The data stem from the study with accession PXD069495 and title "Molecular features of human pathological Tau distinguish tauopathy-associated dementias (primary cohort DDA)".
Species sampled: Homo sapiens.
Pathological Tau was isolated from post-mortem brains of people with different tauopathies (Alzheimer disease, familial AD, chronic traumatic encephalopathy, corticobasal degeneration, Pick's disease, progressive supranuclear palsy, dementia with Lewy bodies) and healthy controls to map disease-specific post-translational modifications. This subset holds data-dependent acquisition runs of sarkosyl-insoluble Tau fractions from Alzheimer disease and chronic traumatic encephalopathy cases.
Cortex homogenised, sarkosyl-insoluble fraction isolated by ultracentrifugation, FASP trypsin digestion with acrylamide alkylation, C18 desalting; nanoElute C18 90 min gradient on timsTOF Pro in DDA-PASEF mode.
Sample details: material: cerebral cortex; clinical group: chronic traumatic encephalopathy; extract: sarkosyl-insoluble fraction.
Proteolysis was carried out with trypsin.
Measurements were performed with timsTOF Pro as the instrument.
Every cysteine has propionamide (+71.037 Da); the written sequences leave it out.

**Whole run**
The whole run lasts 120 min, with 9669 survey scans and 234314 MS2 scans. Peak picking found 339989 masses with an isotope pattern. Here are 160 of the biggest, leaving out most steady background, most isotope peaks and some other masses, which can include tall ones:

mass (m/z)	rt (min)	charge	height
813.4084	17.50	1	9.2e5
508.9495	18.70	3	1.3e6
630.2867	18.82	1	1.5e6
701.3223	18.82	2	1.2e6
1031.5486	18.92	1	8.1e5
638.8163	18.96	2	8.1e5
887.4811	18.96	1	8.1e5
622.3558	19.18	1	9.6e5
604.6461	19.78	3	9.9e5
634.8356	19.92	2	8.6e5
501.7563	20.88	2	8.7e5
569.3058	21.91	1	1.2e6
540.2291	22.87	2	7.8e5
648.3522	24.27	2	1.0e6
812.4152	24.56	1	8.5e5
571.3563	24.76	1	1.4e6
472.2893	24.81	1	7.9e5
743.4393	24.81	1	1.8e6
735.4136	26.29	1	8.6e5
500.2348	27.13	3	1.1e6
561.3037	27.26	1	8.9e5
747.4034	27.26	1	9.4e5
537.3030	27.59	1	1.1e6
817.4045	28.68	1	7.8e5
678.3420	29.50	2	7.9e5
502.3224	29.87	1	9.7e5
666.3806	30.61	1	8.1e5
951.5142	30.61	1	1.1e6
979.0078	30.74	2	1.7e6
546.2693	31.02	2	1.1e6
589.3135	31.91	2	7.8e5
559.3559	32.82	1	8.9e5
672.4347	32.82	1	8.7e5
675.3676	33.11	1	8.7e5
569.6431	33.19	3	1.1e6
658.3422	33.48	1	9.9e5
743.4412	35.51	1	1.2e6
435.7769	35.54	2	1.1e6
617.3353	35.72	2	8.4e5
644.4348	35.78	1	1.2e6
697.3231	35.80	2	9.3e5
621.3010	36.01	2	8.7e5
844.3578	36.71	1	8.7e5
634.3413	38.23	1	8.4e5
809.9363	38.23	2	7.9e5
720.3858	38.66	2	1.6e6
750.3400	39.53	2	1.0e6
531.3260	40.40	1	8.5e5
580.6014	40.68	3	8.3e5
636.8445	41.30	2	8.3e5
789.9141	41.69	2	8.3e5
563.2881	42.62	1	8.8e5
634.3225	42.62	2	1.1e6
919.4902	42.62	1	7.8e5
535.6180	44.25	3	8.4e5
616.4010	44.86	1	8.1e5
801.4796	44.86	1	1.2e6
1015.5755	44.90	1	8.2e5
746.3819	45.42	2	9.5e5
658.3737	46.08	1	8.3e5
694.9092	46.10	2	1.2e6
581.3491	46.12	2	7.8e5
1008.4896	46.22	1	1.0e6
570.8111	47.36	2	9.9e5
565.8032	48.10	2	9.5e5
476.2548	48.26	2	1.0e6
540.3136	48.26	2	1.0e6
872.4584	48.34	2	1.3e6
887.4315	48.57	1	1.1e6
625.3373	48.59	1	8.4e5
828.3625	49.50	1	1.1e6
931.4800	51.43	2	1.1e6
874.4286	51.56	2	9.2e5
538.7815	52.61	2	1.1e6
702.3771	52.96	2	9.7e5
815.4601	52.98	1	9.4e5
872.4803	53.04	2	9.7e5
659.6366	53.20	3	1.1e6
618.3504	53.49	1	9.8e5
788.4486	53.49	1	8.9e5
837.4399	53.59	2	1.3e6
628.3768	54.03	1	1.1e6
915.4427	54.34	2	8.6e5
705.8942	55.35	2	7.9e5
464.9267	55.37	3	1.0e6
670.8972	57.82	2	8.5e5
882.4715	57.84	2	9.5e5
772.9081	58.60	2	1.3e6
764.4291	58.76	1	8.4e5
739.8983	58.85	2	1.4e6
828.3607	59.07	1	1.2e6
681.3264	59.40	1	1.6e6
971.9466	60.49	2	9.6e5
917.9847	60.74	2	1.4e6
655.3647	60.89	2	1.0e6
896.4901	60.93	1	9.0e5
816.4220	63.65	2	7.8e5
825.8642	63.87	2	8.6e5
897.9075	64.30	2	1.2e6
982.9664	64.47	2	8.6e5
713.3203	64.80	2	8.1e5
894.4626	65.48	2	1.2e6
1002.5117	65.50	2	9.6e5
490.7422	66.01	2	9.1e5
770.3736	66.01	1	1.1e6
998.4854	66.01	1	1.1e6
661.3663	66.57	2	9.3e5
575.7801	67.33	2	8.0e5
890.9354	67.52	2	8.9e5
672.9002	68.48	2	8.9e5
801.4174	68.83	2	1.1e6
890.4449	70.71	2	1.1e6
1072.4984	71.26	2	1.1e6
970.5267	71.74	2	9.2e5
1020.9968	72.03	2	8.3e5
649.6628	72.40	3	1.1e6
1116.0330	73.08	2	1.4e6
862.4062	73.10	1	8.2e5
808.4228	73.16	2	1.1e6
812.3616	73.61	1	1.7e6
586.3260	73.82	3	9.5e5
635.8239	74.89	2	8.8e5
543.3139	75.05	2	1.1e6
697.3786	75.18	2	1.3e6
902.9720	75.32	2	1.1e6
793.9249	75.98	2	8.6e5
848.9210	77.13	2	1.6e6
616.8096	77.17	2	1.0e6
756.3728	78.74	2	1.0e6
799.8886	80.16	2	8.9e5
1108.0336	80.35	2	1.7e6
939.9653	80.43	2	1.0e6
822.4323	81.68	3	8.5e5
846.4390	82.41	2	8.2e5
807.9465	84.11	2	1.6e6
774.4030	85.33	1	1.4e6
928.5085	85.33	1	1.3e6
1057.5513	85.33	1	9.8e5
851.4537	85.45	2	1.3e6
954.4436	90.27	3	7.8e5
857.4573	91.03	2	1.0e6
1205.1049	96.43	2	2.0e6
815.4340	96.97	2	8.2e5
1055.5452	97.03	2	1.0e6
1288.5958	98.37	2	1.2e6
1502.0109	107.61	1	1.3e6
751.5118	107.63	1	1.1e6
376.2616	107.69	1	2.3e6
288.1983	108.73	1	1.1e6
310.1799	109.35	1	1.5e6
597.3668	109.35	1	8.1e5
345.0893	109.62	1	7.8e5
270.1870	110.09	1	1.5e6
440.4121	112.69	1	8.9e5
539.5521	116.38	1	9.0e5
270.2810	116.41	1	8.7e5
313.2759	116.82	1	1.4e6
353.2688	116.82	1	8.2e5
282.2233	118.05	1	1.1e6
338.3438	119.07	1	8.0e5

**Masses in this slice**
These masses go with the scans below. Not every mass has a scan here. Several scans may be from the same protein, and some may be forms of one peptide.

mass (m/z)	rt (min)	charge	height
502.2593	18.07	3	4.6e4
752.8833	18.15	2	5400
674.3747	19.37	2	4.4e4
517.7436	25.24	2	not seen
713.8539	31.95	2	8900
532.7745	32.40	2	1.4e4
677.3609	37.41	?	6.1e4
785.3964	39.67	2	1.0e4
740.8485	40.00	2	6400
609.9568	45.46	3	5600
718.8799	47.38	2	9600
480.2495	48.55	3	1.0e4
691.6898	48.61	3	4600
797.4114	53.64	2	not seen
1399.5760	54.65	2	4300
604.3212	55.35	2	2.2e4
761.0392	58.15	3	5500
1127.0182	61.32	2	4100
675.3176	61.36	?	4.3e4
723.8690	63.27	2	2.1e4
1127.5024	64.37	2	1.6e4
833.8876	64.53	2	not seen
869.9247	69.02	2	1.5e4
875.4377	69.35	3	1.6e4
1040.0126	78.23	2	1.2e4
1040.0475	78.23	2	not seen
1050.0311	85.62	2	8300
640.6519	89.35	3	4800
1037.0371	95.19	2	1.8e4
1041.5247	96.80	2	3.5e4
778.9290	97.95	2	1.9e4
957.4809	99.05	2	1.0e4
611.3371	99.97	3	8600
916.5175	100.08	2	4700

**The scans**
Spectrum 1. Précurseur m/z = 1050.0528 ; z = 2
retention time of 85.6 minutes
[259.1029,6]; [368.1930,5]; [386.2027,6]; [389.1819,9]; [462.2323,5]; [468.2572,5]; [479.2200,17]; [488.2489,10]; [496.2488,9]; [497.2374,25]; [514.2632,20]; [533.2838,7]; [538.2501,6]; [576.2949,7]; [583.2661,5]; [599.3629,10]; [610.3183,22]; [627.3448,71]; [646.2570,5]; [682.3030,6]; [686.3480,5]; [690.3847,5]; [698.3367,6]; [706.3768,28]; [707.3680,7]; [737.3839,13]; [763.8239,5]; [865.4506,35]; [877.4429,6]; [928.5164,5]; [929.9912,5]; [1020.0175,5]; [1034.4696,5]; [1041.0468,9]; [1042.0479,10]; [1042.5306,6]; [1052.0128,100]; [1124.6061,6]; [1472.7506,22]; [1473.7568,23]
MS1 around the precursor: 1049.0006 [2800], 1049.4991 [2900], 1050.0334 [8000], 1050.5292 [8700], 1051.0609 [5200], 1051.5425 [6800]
Possible peptides: {"QLNSALPQDIESLTGGLAGSK": "60%"}
Ions assigned: {"690.38": "y8", "1472.75": "y15", "514.26": "b5", "627.34": "b6", "496.25": "b5-18", "497.24": "b5-17", "610.32": "b6-17", "706.38": "b7-18", "707.37": "b7-17", "1041.05": "p-18^2", "386.20": "internal-LNSA", "1473.76": "y15+i"}

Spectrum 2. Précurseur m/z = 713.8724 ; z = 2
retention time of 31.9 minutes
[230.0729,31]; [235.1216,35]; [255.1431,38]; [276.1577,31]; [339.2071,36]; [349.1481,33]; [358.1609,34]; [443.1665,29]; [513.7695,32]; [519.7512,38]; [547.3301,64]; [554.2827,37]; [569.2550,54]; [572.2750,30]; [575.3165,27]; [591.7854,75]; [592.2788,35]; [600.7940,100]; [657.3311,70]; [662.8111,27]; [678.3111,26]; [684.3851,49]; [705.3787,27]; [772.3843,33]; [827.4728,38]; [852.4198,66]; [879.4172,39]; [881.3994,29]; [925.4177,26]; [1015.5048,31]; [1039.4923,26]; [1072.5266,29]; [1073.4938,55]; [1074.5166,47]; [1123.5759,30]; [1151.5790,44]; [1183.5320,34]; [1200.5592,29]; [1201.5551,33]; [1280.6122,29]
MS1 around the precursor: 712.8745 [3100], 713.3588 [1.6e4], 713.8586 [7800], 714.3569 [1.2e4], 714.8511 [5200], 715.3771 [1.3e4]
Possible peptides: {"LLQGYHPNDIEK": "99%"}
Ions assigned: {"276.16": "y2", "852.42": "y7", "1072.53": "y9", "1200.56": "y10", "600.79": "y10^2", "657.33": "y11^2", "575.32": "b5", "519.75": "b9^2", "1151.58": "b10", "1280.61": "b11", "1183.53": "y10-17", "591.79": "y10-18^2", "592.28": "y10-17^2", "349.15": "internal-QGY", "358.16": "internal-DIE", "569.26": "internal-PNDIE", "1201.56": "y10+i"}

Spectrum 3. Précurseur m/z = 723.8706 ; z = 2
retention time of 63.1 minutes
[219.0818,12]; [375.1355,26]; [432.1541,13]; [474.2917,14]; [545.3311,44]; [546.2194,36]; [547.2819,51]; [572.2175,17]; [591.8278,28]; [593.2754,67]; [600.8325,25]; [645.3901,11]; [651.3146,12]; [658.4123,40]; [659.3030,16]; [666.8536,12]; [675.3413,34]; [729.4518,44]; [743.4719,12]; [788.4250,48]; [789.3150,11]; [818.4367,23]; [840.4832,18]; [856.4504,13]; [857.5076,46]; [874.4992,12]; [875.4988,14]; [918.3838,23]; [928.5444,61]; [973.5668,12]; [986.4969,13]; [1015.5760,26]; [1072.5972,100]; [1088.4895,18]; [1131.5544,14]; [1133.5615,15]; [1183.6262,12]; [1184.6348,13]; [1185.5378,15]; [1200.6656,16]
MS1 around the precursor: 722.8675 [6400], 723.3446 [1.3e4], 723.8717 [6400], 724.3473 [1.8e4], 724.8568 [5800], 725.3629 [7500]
Possible peptides: {"DMQGSAQALAEVVK": "99%"}
Ions assigned: {"474.29": "y4", "545.33": "y5", "658.41": "y6", "729.45": "y7", "857.51": "y8", "928.54": "y9", "1015.58": "y10", "1072.60": "y11", "1200.67": "y12", "600.83": "y12^2", "375.14": "b3", "432.15": "b4", "789.32": "b8", "840.48": "y8-17", "1183.63": "y12-17", "591.83": "y12-18^2", "572.22": "b6-18", "219.08": "a2", "1184.63": "y12-17+i"}

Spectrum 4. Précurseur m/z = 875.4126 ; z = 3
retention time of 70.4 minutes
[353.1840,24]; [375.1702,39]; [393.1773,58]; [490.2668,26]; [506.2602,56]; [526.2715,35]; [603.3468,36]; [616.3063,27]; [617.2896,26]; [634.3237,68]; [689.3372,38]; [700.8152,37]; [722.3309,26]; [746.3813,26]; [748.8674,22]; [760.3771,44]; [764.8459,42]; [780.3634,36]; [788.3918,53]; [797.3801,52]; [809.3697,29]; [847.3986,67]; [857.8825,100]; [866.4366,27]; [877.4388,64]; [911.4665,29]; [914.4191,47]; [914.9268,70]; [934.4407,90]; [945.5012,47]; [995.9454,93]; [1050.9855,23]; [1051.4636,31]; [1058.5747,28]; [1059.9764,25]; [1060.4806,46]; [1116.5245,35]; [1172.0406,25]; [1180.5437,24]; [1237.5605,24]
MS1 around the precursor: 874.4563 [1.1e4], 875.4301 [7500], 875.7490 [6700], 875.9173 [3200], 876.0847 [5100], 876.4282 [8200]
Possible peptides: {"YTQLQYIGEGAYGM(ox)VSSAYDHVR": "99%"}
Ions assigned: {"526.27": "y4", "689.34": "y5", "760.38": "y6", "847.40": "y7", "934.44": "y8", "1180.54": "y10", "1237.56": "y11", "700.82": "y12^2", "764.85": "y14^2", "857.88": "y16^2", "914.42": "y17^2", "995.95": "y18^2", "1059.98": "y19^2", "1116.52": "y20^2", "393.18": "b3", "506.26": "b4", "634.32": "b5", "797.38": "b6", "1050.99": "y19-18^2", "1051.46": "y19-17^2", "1172.04": "y21-17^2", "375.17": "b3-18", "616.31": "b5-18", "617.29": "b5-17", "780.36": "b6-17", "914.93": "y17^2+i", "1060.48": "y19^2+i"}

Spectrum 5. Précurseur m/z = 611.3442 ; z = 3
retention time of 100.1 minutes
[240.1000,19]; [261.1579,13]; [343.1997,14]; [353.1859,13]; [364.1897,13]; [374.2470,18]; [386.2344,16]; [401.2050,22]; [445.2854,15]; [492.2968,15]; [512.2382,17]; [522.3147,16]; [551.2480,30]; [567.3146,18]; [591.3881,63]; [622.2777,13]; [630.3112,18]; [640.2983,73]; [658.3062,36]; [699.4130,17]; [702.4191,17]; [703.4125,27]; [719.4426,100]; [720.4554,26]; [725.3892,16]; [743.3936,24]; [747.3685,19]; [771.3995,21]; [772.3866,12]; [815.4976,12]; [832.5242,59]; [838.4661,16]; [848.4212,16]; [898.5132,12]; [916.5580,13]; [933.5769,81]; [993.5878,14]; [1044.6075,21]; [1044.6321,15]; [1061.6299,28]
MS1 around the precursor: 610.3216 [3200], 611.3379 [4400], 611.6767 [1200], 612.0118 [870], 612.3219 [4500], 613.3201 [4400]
Possible peptides: {"EQLSEALQTIQLFLAK": "90%"}
Ions assigned: {"591.39": "y5", "719.44": "y6", "832.52": "y7", "933.58": "y8", "1061.63": "y9", "658.31": "b6", "771.40": "b7", "702.42": "y6-17", "815.50": "y7-17", "916.56": "y8-17", "1044.61": "y9-17", "522.31": "y9-18^2", "240.10": "b2-18", "353.19": "b3-18", "640.30": "b6-18", "343.20": "a3", "630.31": "a6", "743.39": "a7", "261.16": "internal-LF", "374.25": "internal-LFL", "401.21": "internal-LSEA"}

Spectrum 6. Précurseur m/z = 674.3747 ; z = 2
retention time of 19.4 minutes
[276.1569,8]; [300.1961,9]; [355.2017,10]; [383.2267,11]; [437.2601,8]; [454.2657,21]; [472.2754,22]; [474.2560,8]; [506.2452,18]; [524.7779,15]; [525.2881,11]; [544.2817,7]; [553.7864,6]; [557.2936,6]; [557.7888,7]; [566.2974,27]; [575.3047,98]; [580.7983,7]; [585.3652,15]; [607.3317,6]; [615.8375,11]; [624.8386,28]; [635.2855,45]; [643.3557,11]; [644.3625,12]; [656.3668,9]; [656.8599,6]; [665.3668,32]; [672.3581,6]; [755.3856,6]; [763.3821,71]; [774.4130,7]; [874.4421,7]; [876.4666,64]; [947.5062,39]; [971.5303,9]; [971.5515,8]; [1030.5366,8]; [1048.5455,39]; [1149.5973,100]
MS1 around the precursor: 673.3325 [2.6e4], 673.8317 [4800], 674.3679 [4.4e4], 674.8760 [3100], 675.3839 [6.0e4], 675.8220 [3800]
Possible peptides: {"VVTTAIKEETEK": "99%"}
Ions assigned: {"276.16": "y2", "506.25": "y4", "635.29": "y5", "763.38": "y6", "876.47": "y7", "947.51": "y8", "474.26": "y8^2", "1048.55": "y9", "524.78": "y9^2", "1149.60": "y10", "575.30": "y10^2", "624.84": "y11^2", "300.20": "b3", "472.28": "b5", "585.37": "b6", "971.53": "b9", "1030.54": "y9-18", "566.30": "y10-18^2", "615.84": "y11-18^2", "383.23": "b4-18", "454.27": "b5-18", "665.37": "p-18^2"}

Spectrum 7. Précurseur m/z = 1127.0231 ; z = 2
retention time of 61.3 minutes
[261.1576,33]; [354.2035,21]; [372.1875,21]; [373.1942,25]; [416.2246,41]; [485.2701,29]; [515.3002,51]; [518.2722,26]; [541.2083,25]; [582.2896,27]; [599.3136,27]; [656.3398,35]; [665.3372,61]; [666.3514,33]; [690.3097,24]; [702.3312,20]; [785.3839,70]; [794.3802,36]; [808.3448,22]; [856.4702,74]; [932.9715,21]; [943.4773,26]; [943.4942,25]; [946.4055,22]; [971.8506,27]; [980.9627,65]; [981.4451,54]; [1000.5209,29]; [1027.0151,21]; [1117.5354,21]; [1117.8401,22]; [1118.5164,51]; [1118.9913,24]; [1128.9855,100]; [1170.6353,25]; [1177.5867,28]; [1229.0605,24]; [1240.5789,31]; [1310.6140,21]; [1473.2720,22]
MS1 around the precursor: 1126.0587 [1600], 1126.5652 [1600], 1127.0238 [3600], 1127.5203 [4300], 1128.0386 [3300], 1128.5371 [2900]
Possible peptides: {"SGGAVLNGEGTATNTEEFWANK": "90%"}
Ions assigned: {"261.16": "y2", "518.27": "y4", "665.34": "y5", "794.38": "y6", "1310.61": "y11", "372.19": "b5", "485.27": "b6", "599.31": "b7", "656.34": "b8", "785.38": "b9", "582.29": "b7-17", "1118.52": "p-17^2"}

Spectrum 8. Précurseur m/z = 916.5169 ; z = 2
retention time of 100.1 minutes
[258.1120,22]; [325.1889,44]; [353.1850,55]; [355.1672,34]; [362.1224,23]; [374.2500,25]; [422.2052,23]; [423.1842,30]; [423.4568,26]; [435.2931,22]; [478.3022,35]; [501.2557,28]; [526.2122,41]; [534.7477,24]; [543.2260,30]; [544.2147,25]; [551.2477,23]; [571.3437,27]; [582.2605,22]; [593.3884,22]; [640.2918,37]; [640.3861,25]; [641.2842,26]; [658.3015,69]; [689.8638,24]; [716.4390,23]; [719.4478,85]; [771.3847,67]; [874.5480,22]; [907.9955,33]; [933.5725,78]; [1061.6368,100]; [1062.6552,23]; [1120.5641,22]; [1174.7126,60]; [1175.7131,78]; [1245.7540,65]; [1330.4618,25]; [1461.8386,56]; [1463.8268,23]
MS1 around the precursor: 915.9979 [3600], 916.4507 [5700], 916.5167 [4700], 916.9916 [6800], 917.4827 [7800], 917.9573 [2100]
The same neutral mass as scan 5, in a different charge state and at about the same time. Recurring here: scan 5's b6, b7, y6, y8 and y9.
Possible peptides: {"EQLSEALQTIQLFLAK": "99%"}
Ions assigned: {"478.30": "y4", "719.45": "y6", "933.57": "y8", "1061.64": "y9", "1174.71": "y10", "1245.75": "y11", "1461.84": "y13", "258.11": "b2", "658.30": "b6", "771.38": "b7", "353.19": "b3-18", "640.29": "b6-18", "641.28": "b6-17", "908.00": "p-17^2", "1175.71": "y10+i"}

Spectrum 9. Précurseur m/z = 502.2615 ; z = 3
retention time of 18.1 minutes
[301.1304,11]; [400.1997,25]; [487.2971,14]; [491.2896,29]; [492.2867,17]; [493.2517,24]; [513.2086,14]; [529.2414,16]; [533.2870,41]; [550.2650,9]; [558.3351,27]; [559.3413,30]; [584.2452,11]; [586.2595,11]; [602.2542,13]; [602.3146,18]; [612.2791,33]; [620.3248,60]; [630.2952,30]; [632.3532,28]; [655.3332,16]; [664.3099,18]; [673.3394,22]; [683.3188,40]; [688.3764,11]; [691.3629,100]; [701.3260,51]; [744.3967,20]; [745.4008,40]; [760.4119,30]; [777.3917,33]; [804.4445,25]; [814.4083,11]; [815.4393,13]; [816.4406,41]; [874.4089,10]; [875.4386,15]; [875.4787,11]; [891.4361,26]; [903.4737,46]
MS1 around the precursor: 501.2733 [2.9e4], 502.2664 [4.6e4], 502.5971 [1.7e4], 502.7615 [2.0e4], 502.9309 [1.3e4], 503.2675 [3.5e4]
Possible peptides: {"VHYETALAESEKK": "98%"}
Ions assigned: {"491.29": "y4", "620.32": "y5", "691.36": "y6", "804.44": "y7", "875.48": "y8", "400.20": "b3", "529.24": "b4", "630.30": "b5", "701.33": "b6", "814.41": "b7", "602.31": "y5-18", "673.34": "y6-18", "612.28": "b5-18", "683.32": "b6-18", "301.13": "internal-HY"}
Probable co-eluting peptide: VSAGEAVVNR, charge 2, m/z 501.28; its peaks: y4 487.30, y5 558.34, y7 744.40, y8 815.44

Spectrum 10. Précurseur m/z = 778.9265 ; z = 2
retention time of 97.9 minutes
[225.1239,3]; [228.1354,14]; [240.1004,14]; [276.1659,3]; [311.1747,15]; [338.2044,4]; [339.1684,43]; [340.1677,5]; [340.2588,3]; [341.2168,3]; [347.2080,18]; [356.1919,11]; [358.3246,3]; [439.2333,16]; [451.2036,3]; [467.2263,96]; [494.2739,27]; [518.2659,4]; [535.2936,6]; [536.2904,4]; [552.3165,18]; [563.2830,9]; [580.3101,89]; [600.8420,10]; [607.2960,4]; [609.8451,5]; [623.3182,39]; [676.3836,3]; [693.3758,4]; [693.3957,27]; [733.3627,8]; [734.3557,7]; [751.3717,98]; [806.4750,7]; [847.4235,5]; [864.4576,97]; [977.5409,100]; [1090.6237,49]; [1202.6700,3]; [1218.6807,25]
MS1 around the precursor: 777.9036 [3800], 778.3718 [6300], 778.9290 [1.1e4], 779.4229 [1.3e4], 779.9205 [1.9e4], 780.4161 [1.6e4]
Possible peptides: {"(pyro)-QQVQILLQEFATR": "99%"}
Ions assigned: {"276.17": "y2", "347.21": "y3", "494.27": "y4", "623.32": "y5", "751.37": "y6", "864.46": "y7", "977.54": "y8", "1090.62": "y9", "1218.68": "y10", "609.85": "y10^2", "240.10": "b2", "339.17": "b3", "467.23": "b4", "580.31": "b5", "693.40": "b6", "806.48": "b7", "733.36": "y6-18", "734.36": "y6-17", "847.42": "y7-17", "600.84": "y10-18^2", "563.28": "b5-17", "311.17": "a3", "439.23": "a4", "552.32": "a5", "228.14": "internal-QV", "340.26": "internal-ILL", "341.22": "internal-VQI", "356.19": "internal-QVQ"}

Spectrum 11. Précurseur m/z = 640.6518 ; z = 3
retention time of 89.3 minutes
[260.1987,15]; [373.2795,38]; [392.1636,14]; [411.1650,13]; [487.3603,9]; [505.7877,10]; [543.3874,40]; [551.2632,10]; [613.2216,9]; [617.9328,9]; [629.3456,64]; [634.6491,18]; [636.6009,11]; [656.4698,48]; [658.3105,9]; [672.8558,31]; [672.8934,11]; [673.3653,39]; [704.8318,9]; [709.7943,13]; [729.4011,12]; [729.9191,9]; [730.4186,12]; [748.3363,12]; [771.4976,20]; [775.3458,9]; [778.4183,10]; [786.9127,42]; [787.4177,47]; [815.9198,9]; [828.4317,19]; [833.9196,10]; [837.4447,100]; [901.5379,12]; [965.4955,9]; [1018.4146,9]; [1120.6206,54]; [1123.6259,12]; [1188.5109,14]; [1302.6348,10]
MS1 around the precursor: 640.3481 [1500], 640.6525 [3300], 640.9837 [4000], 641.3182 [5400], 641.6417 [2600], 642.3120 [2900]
Possible peptides: {"DMTDISHGYEDLGLLLK": "99%"}
Ions assigned: {"260.20": "y2", "373.28": "y3", "543.39": "y5", "656.47": "y6", "771.50": "y7", "1120.62": "y10", "629.35": "y11^2", "672.86": "y12^2", "729.40": "y13^2", "786.91": "y14^2", "837.44": "y15^2", "828.43": "y15-18^2", "634.65": "p-18^3", "787.42": "y14^2+i"}

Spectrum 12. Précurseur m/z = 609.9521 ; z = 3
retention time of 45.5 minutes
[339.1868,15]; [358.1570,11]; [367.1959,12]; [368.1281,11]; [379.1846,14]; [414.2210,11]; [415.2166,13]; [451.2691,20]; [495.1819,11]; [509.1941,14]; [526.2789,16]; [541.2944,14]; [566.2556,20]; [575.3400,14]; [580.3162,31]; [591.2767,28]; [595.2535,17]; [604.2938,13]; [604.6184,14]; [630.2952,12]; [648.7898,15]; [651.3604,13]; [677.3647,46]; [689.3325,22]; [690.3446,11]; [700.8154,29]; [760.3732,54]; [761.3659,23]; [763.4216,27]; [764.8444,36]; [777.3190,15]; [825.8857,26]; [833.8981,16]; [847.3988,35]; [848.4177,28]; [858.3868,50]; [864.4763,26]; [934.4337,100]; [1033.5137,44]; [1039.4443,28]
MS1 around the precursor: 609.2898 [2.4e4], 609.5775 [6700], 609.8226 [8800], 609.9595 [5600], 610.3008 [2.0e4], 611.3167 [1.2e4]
Compared with scan 4, this peptide measures about 796.38 Da lighter. Recurring here: scan 4's y4, y5, y6, y7, y8, y12^2 and y14^2.
Possible peptides: {"IGEGAYGM(ox)VSSAYDHVR": "99%"}
Ions assigned: {"526.28": "y4", "689.33": "y5", "760.37": "y6", "847.40": "y7", "934.43": "y8", "1033.51": "y9", "700.82": "y12^2", "764.84": "y14^2", "591.28": "b6", "630.30": "b7-18", "777.32": "b8-18", "368.13": "internal-YGM(ox)"}

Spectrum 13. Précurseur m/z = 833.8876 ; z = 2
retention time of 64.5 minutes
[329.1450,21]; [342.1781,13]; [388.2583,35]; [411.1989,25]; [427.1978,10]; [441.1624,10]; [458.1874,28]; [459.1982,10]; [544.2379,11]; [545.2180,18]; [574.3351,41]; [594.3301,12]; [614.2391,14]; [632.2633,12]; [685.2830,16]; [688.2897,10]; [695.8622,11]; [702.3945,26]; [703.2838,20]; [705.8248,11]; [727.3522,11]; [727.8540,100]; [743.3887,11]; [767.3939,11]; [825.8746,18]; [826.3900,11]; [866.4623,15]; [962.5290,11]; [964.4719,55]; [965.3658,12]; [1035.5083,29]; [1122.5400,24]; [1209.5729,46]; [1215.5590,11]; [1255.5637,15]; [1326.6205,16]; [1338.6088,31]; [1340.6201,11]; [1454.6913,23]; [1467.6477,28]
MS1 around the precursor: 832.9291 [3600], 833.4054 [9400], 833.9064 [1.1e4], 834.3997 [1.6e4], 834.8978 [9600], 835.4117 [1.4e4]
Possible peptides: {"AQEESSAMMQWLQK": "99%"}
Ions assigned: {"388.26": "y3", "574.34": "y4", "702.39": "y5", "964.47": "y7", "1035.51": "y8", "1122.54": "y9", "1209.57": "y10", "1338.61": "y11", "1467.65": "y12", "329.15": "b3", "458.19": "b4", "545.22": "b5", "703.28": "b7", "965.37": "b9", "441.16": "b4-17", "614.24": "b6-18", "685.28": "b7-18"}
Probable co-eluting peptide: NVQAEEMVEFSSGLK, charge 2, m/z 834.40; its peaks: b3 342.18, y7 767.39, y8 866.46, y12 1326.62

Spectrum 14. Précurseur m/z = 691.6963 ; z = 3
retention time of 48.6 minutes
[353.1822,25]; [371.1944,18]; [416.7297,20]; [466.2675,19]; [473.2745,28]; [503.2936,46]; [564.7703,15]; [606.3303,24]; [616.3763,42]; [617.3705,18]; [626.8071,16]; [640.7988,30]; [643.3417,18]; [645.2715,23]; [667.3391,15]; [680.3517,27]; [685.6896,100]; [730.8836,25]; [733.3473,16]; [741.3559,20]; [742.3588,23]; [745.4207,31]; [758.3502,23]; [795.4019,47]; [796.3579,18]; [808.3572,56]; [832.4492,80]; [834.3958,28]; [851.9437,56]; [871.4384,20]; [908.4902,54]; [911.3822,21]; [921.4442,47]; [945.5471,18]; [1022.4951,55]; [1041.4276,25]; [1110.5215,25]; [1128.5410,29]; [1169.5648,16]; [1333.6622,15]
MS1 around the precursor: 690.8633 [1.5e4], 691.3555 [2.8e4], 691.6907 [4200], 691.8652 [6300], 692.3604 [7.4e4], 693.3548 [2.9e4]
Possible peptides: {"EQLLEKEEEISELKAER": "99%"}
Ions assigned: {"503.29": "y4", "616.38": "y5", "745.42": "y6", "832.45": "y7", "416.73": "y7^2", "945.55": "y8", "473.27": "y8^2", "730.88": "y12^2", "795.40": "y13^2", "851.94": "y14^2", "908.49": "y15^2", "371.19": "b3", "1128.54": "b9", "564.77": "b9^2", "353.18": "b3-18", "466.27": "b4-18", "1110.52": "b9-18", "685.69": "p-18^3"}

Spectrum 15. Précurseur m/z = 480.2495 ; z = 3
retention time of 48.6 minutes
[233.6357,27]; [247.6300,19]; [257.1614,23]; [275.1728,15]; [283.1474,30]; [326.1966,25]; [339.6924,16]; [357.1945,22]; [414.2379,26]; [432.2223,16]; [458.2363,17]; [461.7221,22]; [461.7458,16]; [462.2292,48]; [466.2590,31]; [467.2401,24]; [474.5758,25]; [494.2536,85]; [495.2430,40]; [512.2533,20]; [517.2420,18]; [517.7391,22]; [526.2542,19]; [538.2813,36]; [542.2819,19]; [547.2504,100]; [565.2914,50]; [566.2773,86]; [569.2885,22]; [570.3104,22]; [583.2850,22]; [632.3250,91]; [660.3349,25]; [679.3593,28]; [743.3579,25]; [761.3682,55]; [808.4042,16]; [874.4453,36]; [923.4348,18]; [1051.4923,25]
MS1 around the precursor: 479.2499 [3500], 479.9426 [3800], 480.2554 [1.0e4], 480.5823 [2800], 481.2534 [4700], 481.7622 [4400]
Possible peptides: unassigned

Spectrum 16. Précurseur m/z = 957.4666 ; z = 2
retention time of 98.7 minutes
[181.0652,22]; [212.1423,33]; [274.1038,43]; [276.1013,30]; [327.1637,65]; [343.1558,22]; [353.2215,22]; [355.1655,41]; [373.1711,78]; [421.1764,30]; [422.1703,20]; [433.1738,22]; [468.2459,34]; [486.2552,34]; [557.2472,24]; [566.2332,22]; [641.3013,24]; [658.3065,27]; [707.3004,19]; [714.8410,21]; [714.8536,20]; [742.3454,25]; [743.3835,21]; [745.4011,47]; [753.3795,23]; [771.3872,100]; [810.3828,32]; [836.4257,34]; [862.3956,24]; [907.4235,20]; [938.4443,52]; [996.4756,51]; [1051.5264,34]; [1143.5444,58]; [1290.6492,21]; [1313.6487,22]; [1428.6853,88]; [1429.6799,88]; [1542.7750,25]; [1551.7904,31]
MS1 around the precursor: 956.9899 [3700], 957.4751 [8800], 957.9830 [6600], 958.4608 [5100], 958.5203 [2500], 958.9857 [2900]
Possible peptides: {"M(ox)QSSADLIIQEFMDLR at M+1": "50%"}
Ions assigned: {"810.38": "y6", "938.44": "y7", "1051.53": "y8", "276.10": "b2", "862.40": "b8"}

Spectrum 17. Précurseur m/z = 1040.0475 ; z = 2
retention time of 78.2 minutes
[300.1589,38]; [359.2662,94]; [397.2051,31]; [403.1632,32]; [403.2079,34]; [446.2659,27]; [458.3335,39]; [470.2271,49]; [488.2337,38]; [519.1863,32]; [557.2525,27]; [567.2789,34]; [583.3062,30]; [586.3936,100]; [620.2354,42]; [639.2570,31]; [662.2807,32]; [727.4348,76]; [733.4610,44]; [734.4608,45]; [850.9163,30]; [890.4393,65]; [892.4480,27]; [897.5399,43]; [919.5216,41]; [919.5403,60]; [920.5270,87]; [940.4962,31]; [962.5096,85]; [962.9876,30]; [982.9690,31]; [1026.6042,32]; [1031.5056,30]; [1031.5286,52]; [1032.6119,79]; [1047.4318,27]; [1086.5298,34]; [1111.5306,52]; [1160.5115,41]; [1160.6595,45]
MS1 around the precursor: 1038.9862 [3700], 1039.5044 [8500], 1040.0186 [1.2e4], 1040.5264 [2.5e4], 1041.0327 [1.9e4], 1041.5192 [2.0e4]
Possible peptides: {"EAVTSCQEQLDAFQVLVK": "90%"}
Ions assigned: {"359.27": "y3", "458.33": "y4", "586.39": "y5", "733.46": "y6", "919.52": "y8", "1032.61": "y9", "1160.66": "y10", "890.44": "y15^2", "300.16": "b3", "488.23": "b5", "662.28": "b6", "1047.43": "b9", "1160.51": "b10", "470.23": "b5-18", "1031.51": "p-17^2", "519.19": "internal-SCQE"}

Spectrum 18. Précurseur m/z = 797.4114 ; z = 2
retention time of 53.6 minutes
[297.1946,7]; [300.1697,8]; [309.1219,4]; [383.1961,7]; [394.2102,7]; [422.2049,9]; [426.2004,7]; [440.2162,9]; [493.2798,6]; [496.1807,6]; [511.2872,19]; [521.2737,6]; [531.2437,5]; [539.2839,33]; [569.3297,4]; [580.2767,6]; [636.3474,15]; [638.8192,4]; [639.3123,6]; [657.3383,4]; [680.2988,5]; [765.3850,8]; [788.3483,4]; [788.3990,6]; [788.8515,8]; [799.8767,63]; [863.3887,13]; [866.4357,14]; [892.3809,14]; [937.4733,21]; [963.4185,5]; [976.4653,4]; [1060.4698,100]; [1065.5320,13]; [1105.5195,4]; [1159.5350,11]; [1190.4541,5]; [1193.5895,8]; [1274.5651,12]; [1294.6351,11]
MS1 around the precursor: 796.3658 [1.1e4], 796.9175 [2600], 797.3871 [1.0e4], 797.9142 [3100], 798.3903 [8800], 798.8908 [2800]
Possible peptides: {"LWTQQATEGYAGIR": "99%"}
Ions assigned: {"636.35": "y6", "765.39": "y7", "383.20": "y7^2", "866.44": "y8", "937.47": "y9", "1065.53": "y10", "1193.59": "y11", "1294.64": "y12", "300.17": "b2", "657.34": "b5", "638.82": "y12-18^2", "788.40": "p-18^2"}

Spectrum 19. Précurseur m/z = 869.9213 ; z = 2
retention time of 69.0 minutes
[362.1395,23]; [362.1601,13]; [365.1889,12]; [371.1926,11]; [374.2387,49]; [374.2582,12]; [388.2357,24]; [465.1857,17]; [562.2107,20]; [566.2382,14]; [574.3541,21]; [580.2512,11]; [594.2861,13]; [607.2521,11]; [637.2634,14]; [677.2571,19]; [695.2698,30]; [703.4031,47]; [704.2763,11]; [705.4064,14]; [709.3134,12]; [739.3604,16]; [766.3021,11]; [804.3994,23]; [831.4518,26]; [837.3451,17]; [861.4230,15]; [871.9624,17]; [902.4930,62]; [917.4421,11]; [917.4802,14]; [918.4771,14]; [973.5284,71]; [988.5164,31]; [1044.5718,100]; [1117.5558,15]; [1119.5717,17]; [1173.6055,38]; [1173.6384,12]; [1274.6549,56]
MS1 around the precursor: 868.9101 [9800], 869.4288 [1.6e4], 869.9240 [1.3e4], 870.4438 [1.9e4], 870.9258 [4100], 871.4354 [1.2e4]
Possible peptides: {"GFMETEAAAQESLGLGK": "99%"}
Ions assigned: {"374.24": "y4", "574.35": "y6", "703.40": "y7", "831.45": "y8", "902.49": "y9", "973.53": "y10", "1044.57": "y11", "1173.61": "y12", "1274.65": "y13", "465.19": "b4", "695.27": "b6", "766.30": "b7", "837.35": "b8", "677.26": "b6-18", "362.14": "internal-MET"}
Probable co-eluting peptide: LEQSYEALCELAAAR, charge 2, m/z 869.43; its peaks: b3 371.19, y7 804.40, y8 917.48, y9 988.52

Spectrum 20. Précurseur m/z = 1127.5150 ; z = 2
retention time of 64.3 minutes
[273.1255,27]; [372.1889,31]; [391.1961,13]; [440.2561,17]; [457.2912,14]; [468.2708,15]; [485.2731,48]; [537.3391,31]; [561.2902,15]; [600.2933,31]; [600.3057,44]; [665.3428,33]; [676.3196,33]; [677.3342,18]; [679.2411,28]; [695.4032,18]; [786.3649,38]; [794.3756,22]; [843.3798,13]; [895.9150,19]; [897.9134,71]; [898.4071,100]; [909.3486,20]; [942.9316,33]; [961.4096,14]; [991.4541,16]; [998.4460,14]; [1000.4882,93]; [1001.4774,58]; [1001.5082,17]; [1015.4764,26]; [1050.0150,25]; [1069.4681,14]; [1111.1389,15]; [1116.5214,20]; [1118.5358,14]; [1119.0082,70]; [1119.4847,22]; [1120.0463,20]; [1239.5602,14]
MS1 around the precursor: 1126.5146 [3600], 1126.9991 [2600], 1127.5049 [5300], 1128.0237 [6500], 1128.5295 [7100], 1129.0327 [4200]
Relative to scan 7, this peptide measures about 0.98 Da heavier. Recurring here: scan 7's b5, b6, y5 and y6. Shifted by that mass: scan 7's b7 to 600.29, b9 to 786.36.
Possible peptides: {"SGGAVLN(deam)GEGTATNTEEFWANK": "75%"}
Ions assigned: {"665.34": "y5", "794.38": "y6", "1239.56": "y10", "991.45": "y18^2", "372.19": "b5", "485.27": "b6", "600.29": "b7", "786.36": "b9", "843.38": "b10", "1015.48": "b12", "1116.52": "b13", "998.45": "b12-17", "1119.01": "p-17^2"}

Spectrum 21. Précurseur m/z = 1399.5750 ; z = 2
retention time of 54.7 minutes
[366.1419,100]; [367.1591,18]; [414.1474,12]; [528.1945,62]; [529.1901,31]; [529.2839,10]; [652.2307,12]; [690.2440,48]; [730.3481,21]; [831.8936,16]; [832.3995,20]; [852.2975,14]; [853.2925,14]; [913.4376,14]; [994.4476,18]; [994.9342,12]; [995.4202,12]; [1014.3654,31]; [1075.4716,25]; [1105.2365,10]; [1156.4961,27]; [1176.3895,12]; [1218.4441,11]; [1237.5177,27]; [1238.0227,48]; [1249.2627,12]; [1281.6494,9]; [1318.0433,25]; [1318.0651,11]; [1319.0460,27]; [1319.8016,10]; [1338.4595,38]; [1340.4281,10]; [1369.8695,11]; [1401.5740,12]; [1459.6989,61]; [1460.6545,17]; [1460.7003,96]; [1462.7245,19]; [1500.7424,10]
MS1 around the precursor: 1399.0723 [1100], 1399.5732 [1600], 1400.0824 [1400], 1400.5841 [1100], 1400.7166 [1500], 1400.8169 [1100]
Possible peptides: no confident match

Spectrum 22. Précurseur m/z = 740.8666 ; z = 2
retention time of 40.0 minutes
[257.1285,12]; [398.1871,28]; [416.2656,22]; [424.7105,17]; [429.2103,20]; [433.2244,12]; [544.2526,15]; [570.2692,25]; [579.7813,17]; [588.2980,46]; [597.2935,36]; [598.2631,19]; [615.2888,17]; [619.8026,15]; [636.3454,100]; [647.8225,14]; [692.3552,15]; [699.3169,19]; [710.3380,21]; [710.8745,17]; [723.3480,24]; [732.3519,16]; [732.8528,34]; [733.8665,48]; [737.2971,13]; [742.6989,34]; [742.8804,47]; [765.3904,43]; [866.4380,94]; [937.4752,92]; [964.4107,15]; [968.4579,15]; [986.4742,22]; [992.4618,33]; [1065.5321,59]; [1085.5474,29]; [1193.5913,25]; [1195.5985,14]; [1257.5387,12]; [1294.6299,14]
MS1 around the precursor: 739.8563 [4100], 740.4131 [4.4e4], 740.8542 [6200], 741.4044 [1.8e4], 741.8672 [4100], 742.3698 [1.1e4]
Compared with scan 18, this peptide measures about 113.09 Da lighter. Recurring here: that scan's y6, y7, y8, y9, y10, y11 and y12. Shifted by that mass: that scan's b5 to 544.25 (b4 here).
Possible peptides: {"WTQQATEGYAGIR": "99%"}
Ions assigned: {"416.27": "y4", "636.35": "y6", "765.39": "y7", "866.44": "y8", "937.48": "y9", "1065.53": "y10", "1193.59": "y11", "597.29": "y11^2", "1294.63": "y12", "647.82": "y12^2", "544.25": "b4", "615.29": "b5", "588.30": "y11-18^2", "598.26": "b5-17", "699.32": "b6-17", "732.35": "p-17^2", "429.21": "internal-TQQA"}

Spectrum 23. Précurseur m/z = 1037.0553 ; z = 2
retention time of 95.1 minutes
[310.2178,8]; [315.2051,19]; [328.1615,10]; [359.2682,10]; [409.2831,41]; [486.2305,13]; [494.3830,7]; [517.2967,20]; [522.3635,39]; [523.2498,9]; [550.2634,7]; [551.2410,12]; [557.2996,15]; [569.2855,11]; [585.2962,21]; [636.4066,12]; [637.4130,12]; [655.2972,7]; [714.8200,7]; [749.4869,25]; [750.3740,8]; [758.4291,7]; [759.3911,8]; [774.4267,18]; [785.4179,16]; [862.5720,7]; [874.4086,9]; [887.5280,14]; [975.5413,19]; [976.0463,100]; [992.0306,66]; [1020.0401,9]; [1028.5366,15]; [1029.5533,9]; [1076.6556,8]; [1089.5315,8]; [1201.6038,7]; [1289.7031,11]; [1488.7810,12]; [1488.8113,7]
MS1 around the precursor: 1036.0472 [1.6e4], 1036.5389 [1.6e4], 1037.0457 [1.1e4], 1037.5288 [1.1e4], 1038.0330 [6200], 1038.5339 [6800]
Possible peptides: {"VNNSGISLCNLISAVTTPAK": "90%"}
Ions assigned: {"315.21": "y3", "517.30": "y5", "774.43": "y8", "887.53": "y9", "1488.81": "y14", "328.16": "b3", "585.30": "b6", "785.42": "b8", "655.30": "b7-17", "1028.54": "p-17^2"}

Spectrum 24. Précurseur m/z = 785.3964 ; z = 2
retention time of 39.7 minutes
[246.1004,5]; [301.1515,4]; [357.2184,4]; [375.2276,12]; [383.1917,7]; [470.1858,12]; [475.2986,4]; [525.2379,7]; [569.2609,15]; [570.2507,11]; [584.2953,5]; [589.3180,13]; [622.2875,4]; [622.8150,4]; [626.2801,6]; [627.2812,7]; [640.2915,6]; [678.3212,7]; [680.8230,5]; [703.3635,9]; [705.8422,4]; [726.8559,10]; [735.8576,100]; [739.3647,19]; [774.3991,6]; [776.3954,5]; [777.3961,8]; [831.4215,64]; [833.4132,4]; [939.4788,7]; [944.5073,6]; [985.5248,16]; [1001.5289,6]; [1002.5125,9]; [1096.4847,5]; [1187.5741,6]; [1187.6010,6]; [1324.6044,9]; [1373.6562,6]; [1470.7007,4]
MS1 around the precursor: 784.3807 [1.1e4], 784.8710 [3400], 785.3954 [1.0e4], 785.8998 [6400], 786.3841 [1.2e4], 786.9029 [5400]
Possible peptides: {"VPEGGEGIGANDVEVK": "99%"}
Ions assigned: {"375.23": "y3", "589.32": "y5", "703.36": "y6", "774.40": "y7", "831.42": "y8", "944.51": "y9", "1001.53": "y10", "1187.60": "y12", "622.82": "y13^2", "1373.66": "y14", "1470.70": "y15", "735.86": "y15^2", "383.19": "b4", "569.26": "b6", "626.28": "b7", "739.36": "b8", "1096.48": "b12", "1324.60": "b14", "357.22": "y3-18", "678.32": "y14-18^2", "726.86": "y15-18^2", "776.40": "p-18^2", "470.19": "internal-PEGGE"}

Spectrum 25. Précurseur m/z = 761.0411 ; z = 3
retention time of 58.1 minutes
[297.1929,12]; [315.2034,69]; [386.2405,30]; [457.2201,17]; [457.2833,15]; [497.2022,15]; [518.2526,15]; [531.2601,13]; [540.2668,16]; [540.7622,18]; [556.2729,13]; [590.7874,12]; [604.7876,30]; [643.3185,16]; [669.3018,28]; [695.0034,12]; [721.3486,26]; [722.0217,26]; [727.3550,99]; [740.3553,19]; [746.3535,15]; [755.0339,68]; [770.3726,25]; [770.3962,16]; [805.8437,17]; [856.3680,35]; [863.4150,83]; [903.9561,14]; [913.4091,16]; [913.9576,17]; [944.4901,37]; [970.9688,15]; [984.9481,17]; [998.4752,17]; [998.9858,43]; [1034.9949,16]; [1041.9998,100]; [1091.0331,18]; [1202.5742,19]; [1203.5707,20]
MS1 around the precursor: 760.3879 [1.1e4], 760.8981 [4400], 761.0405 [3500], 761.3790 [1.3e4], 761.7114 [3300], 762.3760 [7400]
Possible peptides: {"TPSGNVWVTHEEMENLAAPAK": "99%"}
Ions assigned: {"315.20": "y3", "386.24": "y4", "457.28": "y5", "944.49": "y9", "1202.57": "y11", "770.37": "y14^2", "863.42": "y15^2", "998.48": "y18^2", "1042.00": "y19^2", "695.00": "y19^3", "727.36": "y20^3", "556.27": "b6", "540.27": "b10^2", "604.79": "b11^2", "669.30": "b12^2", "856.37": "b15^2", "297.19": "y3-18", "903.96": "y16-18^2", "531.26": "b10-18^2", "755.03": "p-18^3", "457.22": "internal-GNVW", "497.20": "internal-THEE", "1203.57": "y11+i"}

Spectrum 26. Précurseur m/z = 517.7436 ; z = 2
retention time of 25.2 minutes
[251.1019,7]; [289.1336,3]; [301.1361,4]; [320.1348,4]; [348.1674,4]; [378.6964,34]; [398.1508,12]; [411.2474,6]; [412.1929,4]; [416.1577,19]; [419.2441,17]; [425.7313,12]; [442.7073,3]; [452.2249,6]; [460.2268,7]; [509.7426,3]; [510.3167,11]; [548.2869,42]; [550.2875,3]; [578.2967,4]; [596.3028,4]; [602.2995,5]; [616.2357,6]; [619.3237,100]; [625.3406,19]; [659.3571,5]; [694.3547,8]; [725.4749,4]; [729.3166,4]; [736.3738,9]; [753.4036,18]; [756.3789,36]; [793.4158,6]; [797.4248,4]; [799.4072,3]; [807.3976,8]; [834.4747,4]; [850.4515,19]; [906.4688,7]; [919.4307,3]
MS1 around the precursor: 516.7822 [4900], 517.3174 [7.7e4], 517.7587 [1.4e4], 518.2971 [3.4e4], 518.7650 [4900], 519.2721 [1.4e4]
Possible peptides: {"DYHAELMR": "99%"}
Ions assigned: {"419.24": "y3", "548.29": "y4", "619.32": "y5", "756.38": "y6", "378.70": "y6^2", "460.23": "y7^2", "416.16": "b3", "616.24": "b5", "729.32": "b6", "289.13": "y2-17", "602.30": "y5-17", "398.15": "b3-18", "251.10": "a2"}

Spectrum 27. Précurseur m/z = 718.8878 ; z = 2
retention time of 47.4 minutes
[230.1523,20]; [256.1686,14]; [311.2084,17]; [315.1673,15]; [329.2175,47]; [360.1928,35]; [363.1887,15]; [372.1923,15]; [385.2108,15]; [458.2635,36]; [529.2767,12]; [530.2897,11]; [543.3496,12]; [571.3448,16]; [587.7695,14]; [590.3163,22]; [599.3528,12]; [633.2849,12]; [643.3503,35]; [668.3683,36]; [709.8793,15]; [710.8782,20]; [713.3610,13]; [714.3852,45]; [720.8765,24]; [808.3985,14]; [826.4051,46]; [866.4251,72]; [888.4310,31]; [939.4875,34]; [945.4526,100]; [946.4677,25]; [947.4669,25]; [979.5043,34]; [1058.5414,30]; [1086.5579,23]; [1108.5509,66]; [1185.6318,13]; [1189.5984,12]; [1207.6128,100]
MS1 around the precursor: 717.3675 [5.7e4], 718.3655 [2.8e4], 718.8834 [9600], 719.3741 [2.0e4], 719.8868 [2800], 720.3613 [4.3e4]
Possible peptides: {"TKVELFENLSEK": "99%"}
Ions assigned: {"363.19": "y3", "590.32": "y5", "866.43": "y7", "979.50": "y8", "1108.55": "y9", "1207.61": "y10", "668.37": "y11^2", "230.15": "b2", "329.22": "b3", "458.26": "b4", "571.34": "b5", "1189.60": "y10-18", "311.21": "b3-18", "529.28": "b9-17^2", "543.35": "a5", "709.88": "p-18^2", "315.17": "internal-NLS"}

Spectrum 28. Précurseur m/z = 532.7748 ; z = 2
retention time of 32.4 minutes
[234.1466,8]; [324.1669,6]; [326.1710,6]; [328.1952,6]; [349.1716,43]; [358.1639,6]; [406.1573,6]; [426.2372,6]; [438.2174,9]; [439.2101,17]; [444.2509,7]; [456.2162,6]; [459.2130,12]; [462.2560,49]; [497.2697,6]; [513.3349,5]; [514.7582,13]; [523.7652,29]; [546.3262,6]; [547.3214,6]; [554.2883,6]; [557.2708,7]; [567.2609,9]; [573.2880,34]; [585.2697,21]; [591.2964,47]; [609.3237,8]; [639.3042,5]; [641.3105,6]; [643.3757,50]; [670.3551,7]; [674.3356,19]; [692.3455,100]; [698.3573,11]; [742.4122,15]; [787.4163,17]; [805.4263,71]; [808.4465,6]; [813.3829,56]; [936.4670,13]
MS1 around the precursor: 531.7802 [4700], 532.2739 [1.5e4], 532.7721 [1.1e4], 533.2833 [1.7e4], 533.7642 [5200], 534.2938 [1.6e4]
Possible peptides: {"QMLTEIDSK": "99%"}
Ions assigned: {"234.15": "y2", "349.17": "y3", "462.26": "y4", "591.30": "y5", "692.35": "y6", "805.43": "y7", "936.47": "y8", "444.25": "y4-18", "573.29": "y5-18", "674.34": "y6-18", "787.42": "y7-18", "585.27": "b5-18", "698.36": "b6-18", "813.38": "b7-18", "523.77": "p-18^2"}

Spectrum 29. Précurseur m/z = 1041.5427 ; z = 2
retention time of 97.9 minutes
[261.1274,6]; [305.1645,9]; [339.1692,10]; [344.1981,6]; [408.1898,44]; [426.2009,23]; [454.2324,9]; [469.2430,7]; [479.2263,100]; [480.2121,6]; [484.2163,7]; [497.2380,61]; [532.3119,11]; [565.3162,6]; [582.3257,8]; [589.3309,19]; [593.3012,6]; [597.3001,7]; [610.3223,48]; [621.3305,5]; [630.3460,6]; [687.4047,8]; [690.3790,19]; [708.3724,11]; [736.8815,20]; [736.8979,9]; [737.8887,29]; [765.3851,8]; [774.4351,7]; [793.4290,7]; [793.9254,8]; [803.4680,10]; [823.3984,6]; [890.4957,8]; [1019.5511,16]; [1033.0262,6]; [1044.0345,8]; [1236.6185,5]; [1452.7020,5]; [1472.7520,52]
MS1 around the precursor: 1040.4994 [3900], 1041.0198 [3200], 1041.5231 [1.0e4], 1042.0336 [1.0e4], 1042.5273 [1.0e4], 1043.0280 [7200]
Possible peptides: {"(pyro)-QLNSALPQDIESLTGGLAGSK": "99%"}
Ions assigned: {"532.31": "y6", "589.33": "y7", "690.38": "y8", "803.47": "y9", "890.50": "y10", "1019.55": "y11", "1472.75": "y15", "736.88": "y15^2", "793.43": "y16^2", "339.17": "b3", "426.20": "b4", "497.24": "b5", "610.32": "b6", "344.20": "y4-18", "408.19": "b4-18", "479.23": "b5-18", "480.21": "b5-17", "593.30": "b6-17", "469.24": "a5", "582.33": "a6", "1033.03": "p-17^2", "454.23": "internal-LPQD", "793.93": "y16^2+i"}

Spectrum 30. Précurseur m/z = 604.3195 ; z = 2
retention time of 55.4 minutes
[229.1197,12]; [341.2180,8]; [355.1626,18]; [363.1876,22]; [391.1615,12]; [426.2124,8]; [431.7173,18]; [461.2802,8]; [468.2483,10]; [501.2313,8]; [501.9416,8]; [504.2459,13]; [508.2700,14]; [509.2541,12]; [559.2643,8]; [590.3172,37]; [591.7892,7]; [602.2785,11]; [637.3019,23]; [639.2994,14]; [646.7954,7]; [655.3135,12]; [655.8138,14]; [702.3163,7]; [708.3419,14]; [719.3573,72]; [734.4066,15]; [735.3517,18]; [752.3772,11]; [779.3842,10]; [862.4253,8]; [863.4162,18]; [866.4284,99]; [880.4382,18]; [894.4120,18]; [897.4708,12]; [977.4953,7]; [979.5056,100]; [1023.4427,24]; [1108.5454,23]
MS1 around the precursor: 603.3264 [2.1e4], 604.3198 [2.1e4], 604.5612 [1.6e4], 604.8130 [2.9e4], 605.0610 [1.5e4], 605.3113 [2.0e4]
Compared with scan 27, this peptide measures about 229.14 Da lighter. The peaks in common include that scan's y3, y5, y7, y8 and y9. Shifted by that mass: scan 27's b4 to 229.12 (b2 here).
Possible peptides: {"VELFENLSEK": "99%"}
Ions assigned: {"363.19": "y3", "590.32": "y5", "719.36": "y6", "866.43": "y7", "979.51": "y8", "1108.55": "y9", "229.12": "b2", "391.16": "internal-FEN", "504.25": "internal-LFEN"}
Probable co-eluting peptide: QLFHPEQLITGKEDAANNYAR, charge 4, m/z 604.56; its peaks: y5 637.30, y6 708.34, b6 752.38, y7 779.38, y8 894.41, y9 1023.44

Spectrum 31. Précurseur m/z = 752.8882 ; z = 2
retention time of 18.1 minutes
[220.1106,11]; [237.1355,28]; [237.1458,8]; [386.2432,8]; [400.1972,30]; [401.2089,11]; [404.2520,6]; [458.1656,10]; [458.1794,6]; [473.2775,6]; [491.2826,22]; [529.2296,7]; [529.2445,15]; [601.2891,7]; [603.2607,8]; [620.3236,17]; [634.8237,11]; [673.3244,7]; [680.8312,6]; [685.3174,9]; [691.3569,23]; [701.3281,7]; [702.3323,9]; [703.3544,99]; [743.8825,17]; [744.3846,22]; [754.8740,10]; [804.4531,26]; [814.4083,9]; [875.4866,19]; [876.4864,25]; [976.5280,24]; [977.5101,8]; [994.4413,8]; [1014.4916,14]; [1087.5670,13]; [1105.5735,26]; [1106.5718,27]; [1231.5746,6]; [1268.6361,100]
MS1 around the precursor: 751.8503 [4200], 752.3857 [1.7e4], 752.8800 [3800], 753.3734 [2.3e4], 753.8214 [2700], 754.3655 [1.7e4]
Same neutral mass as scan 9, at another charge and at about the same time. Shared peaks include scan 9's b4, b6, b7, y4, y5, y6, y7 and y8.
Possible peptides: {"VHYETALAESEKK": "99%"}
Ions assigned: {"404.25": "y3", "491.28": "y4", "620.32": "y5", "691.36": "y6", "804.45": "y7", "875.49": "y8", "976.53": "y9", "1105.57": "y10", "1268.64": "y11", "634.82": "y11^2", "703.35": "y12^2", "237.14": "b2", "400.20": "b3", "529.24": "b4", "701.33": "b6", "814.41": "b7", "1014.49": "b9", "386.24": "y3-18", "473.28": "y4-18", "1087.57": "y10-18", "743.88": "p-18^2", "744.38": "p-17^2", "1106.57": "y10+i"}

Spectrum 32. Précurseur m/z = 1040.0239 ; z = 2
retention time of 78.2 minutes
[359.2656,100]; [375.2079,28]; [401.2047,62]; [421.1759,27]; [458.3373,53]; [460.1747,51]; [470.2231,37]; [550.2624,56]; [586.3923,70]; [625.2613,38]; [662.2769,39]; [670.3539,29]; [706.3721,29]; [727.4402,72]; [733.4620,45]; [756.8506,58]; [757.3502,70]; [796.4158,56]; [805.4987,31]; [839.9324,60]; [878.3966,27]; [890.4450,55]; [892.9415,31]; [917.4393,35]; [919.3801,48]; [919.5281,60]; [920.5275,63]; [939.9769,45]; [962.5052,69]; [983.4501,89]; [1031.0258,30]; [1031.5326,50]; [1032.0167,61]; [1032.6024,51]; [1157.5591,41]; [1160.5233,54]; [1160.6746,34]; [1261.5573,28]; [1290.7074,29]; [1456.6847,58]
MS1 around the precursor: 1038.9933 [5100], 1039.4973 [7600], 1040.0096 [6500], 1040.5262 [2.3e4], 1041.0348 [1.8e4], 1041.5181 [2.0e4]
Same precursor as scan 17 and at about the same time. Shared peaks include that scan's y3, y4, y5, y6, y8, y9, y10 and y15^2.
Possible peptides: {"EAVTSCQEQLDAFQVLVK": "99%"}
Ions assigned: {"359.27": "y3", "458.34": "y4", "586.39": "y5", "733.46": "y6", "919.53": "y8", "1032.60": "y9", "1160.67": "y10", "796.42": "y13^2", "839.93": "y14^2", "890.45": "y15^2", "939.98": "y16^2", "401.20": "b4", "662.28": "b6", "919.38": "b8", "1160.52": "b10", "470.22": "b5-18", "1031.03": "p-18^2", "920.53": "y8+i", "1031.53": "p-18^2+i"}

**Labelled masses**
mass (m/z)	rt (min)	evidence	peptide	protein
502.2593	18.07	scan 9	VHYETALAESEKK	DST
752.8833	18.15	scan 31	VHYETALAESEKK	DST
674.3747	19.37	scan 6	VVTTAIKEETEK	DST
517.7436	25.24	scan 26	DYHAELMR	DST
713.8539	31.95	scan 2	LLQGYHPNDIEK	DST
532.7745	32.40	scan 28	QMLTEIDSK	DST
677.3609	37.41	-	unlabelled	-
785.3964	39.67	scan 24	VPEGGEGIGANDVEVK	DST
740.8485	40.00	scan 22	WTQQATEGYAGIR	DST
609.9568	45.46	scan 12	IGEGAYGM(ox)VSSAYDHVR	MAPK3
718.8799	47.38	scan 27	TKVELFENLSEK	DST
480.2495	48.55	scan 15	unlabelled	-
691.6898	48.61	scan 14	EQLLEKEEEISELKAER	PPFIA2
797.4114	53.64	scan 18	LWTQQATEGYAGIR	DST
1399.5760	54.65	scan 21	unlabelled	-
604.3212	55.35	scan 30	VELFENLSEK	DST
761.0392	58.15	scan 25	TPSGNVWVTHEEMENLAAPAK	PPFIA2
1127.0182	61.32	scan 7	SGGAVLNGEGTATNTEEFWANK	DST
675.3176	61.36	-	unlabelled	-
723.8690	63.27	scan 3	DMQGSAQALAEVVK	DST
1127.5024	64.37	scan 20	SGGAVLN(deam)GEGTATNTEEFWANK (uncertain)	DST, if the peptide is right
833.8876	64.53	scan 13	AQEESSAMMQWLQK	DST
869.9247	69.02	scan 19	GFMETEAAAQESLGLGK	PPFIA2
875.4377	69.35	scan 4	YTQLQYIGEGAYGM(ox)VSSAYDHVR	MAPK3
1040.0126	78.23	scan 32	EAVTSCQEQLDAFQVLVK	DST
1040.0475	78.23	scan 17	EAVTSCQEQLDAFQVLVK	DST
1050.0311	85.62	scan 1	QLNSALPQDIESLTGGLAGSK (uncertain)	PPFIA2, if the peptide is right
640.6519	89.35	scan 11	DMTDISHGYEDLGLLLK	DST
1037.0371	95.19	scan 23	VNNSGISLCNLISAVTTPAK	DST
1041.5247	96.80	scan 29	(pyro)-QLNSALPQDIESLTGGLAGSK	PPFIA2
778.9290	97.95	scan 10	(pyro)-QQVQILLQEFATR	DST
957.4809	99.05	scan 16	M(ox)QSSADLIIQEFMDLR at M+1 (only a guess)	DST, if the peptide is right
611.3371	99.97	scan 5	EQLSEALQTIQLFLAK	DST
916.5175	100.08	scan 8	EQLSEALQTIQLFLAK	DST

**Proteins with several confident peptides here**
- Scans 2, 3, 5, 6, 7, 8, 9, 10, 11, 13, 17, 18, 22, 23, 24, 26, 27, 28, 30, 31 and 32: 18 peptides of Dystonin (DST, Q03001). These scans cover residues 159-172, 257-272, 349-360, 739-746, 1486-1501, 3692-3705, 3754-3765, 3902-3914, 4266-4277, 4365-4382, 4431-4450, 4457-4478, 4486-4502, 4518-4531, 4597-4605 and 4666-4678 of its 7570 residues. Scans 16 and 20 may belong here too.
- Scans 4 and 12: 2 peptides of Mitogen-activated protein kinase 3 (MAPK3, P27361). These scans cover residues 42-64 of its 379 residues.
- Scans 14, 19, 25 and 29: 4 peptides of Liprin-alpha-2 (PPFIA2, O75334). These scans cover residues 76-96, 115-131, 851-867 and 975-995 of its 1257 residues. Scan 1 may belong here too.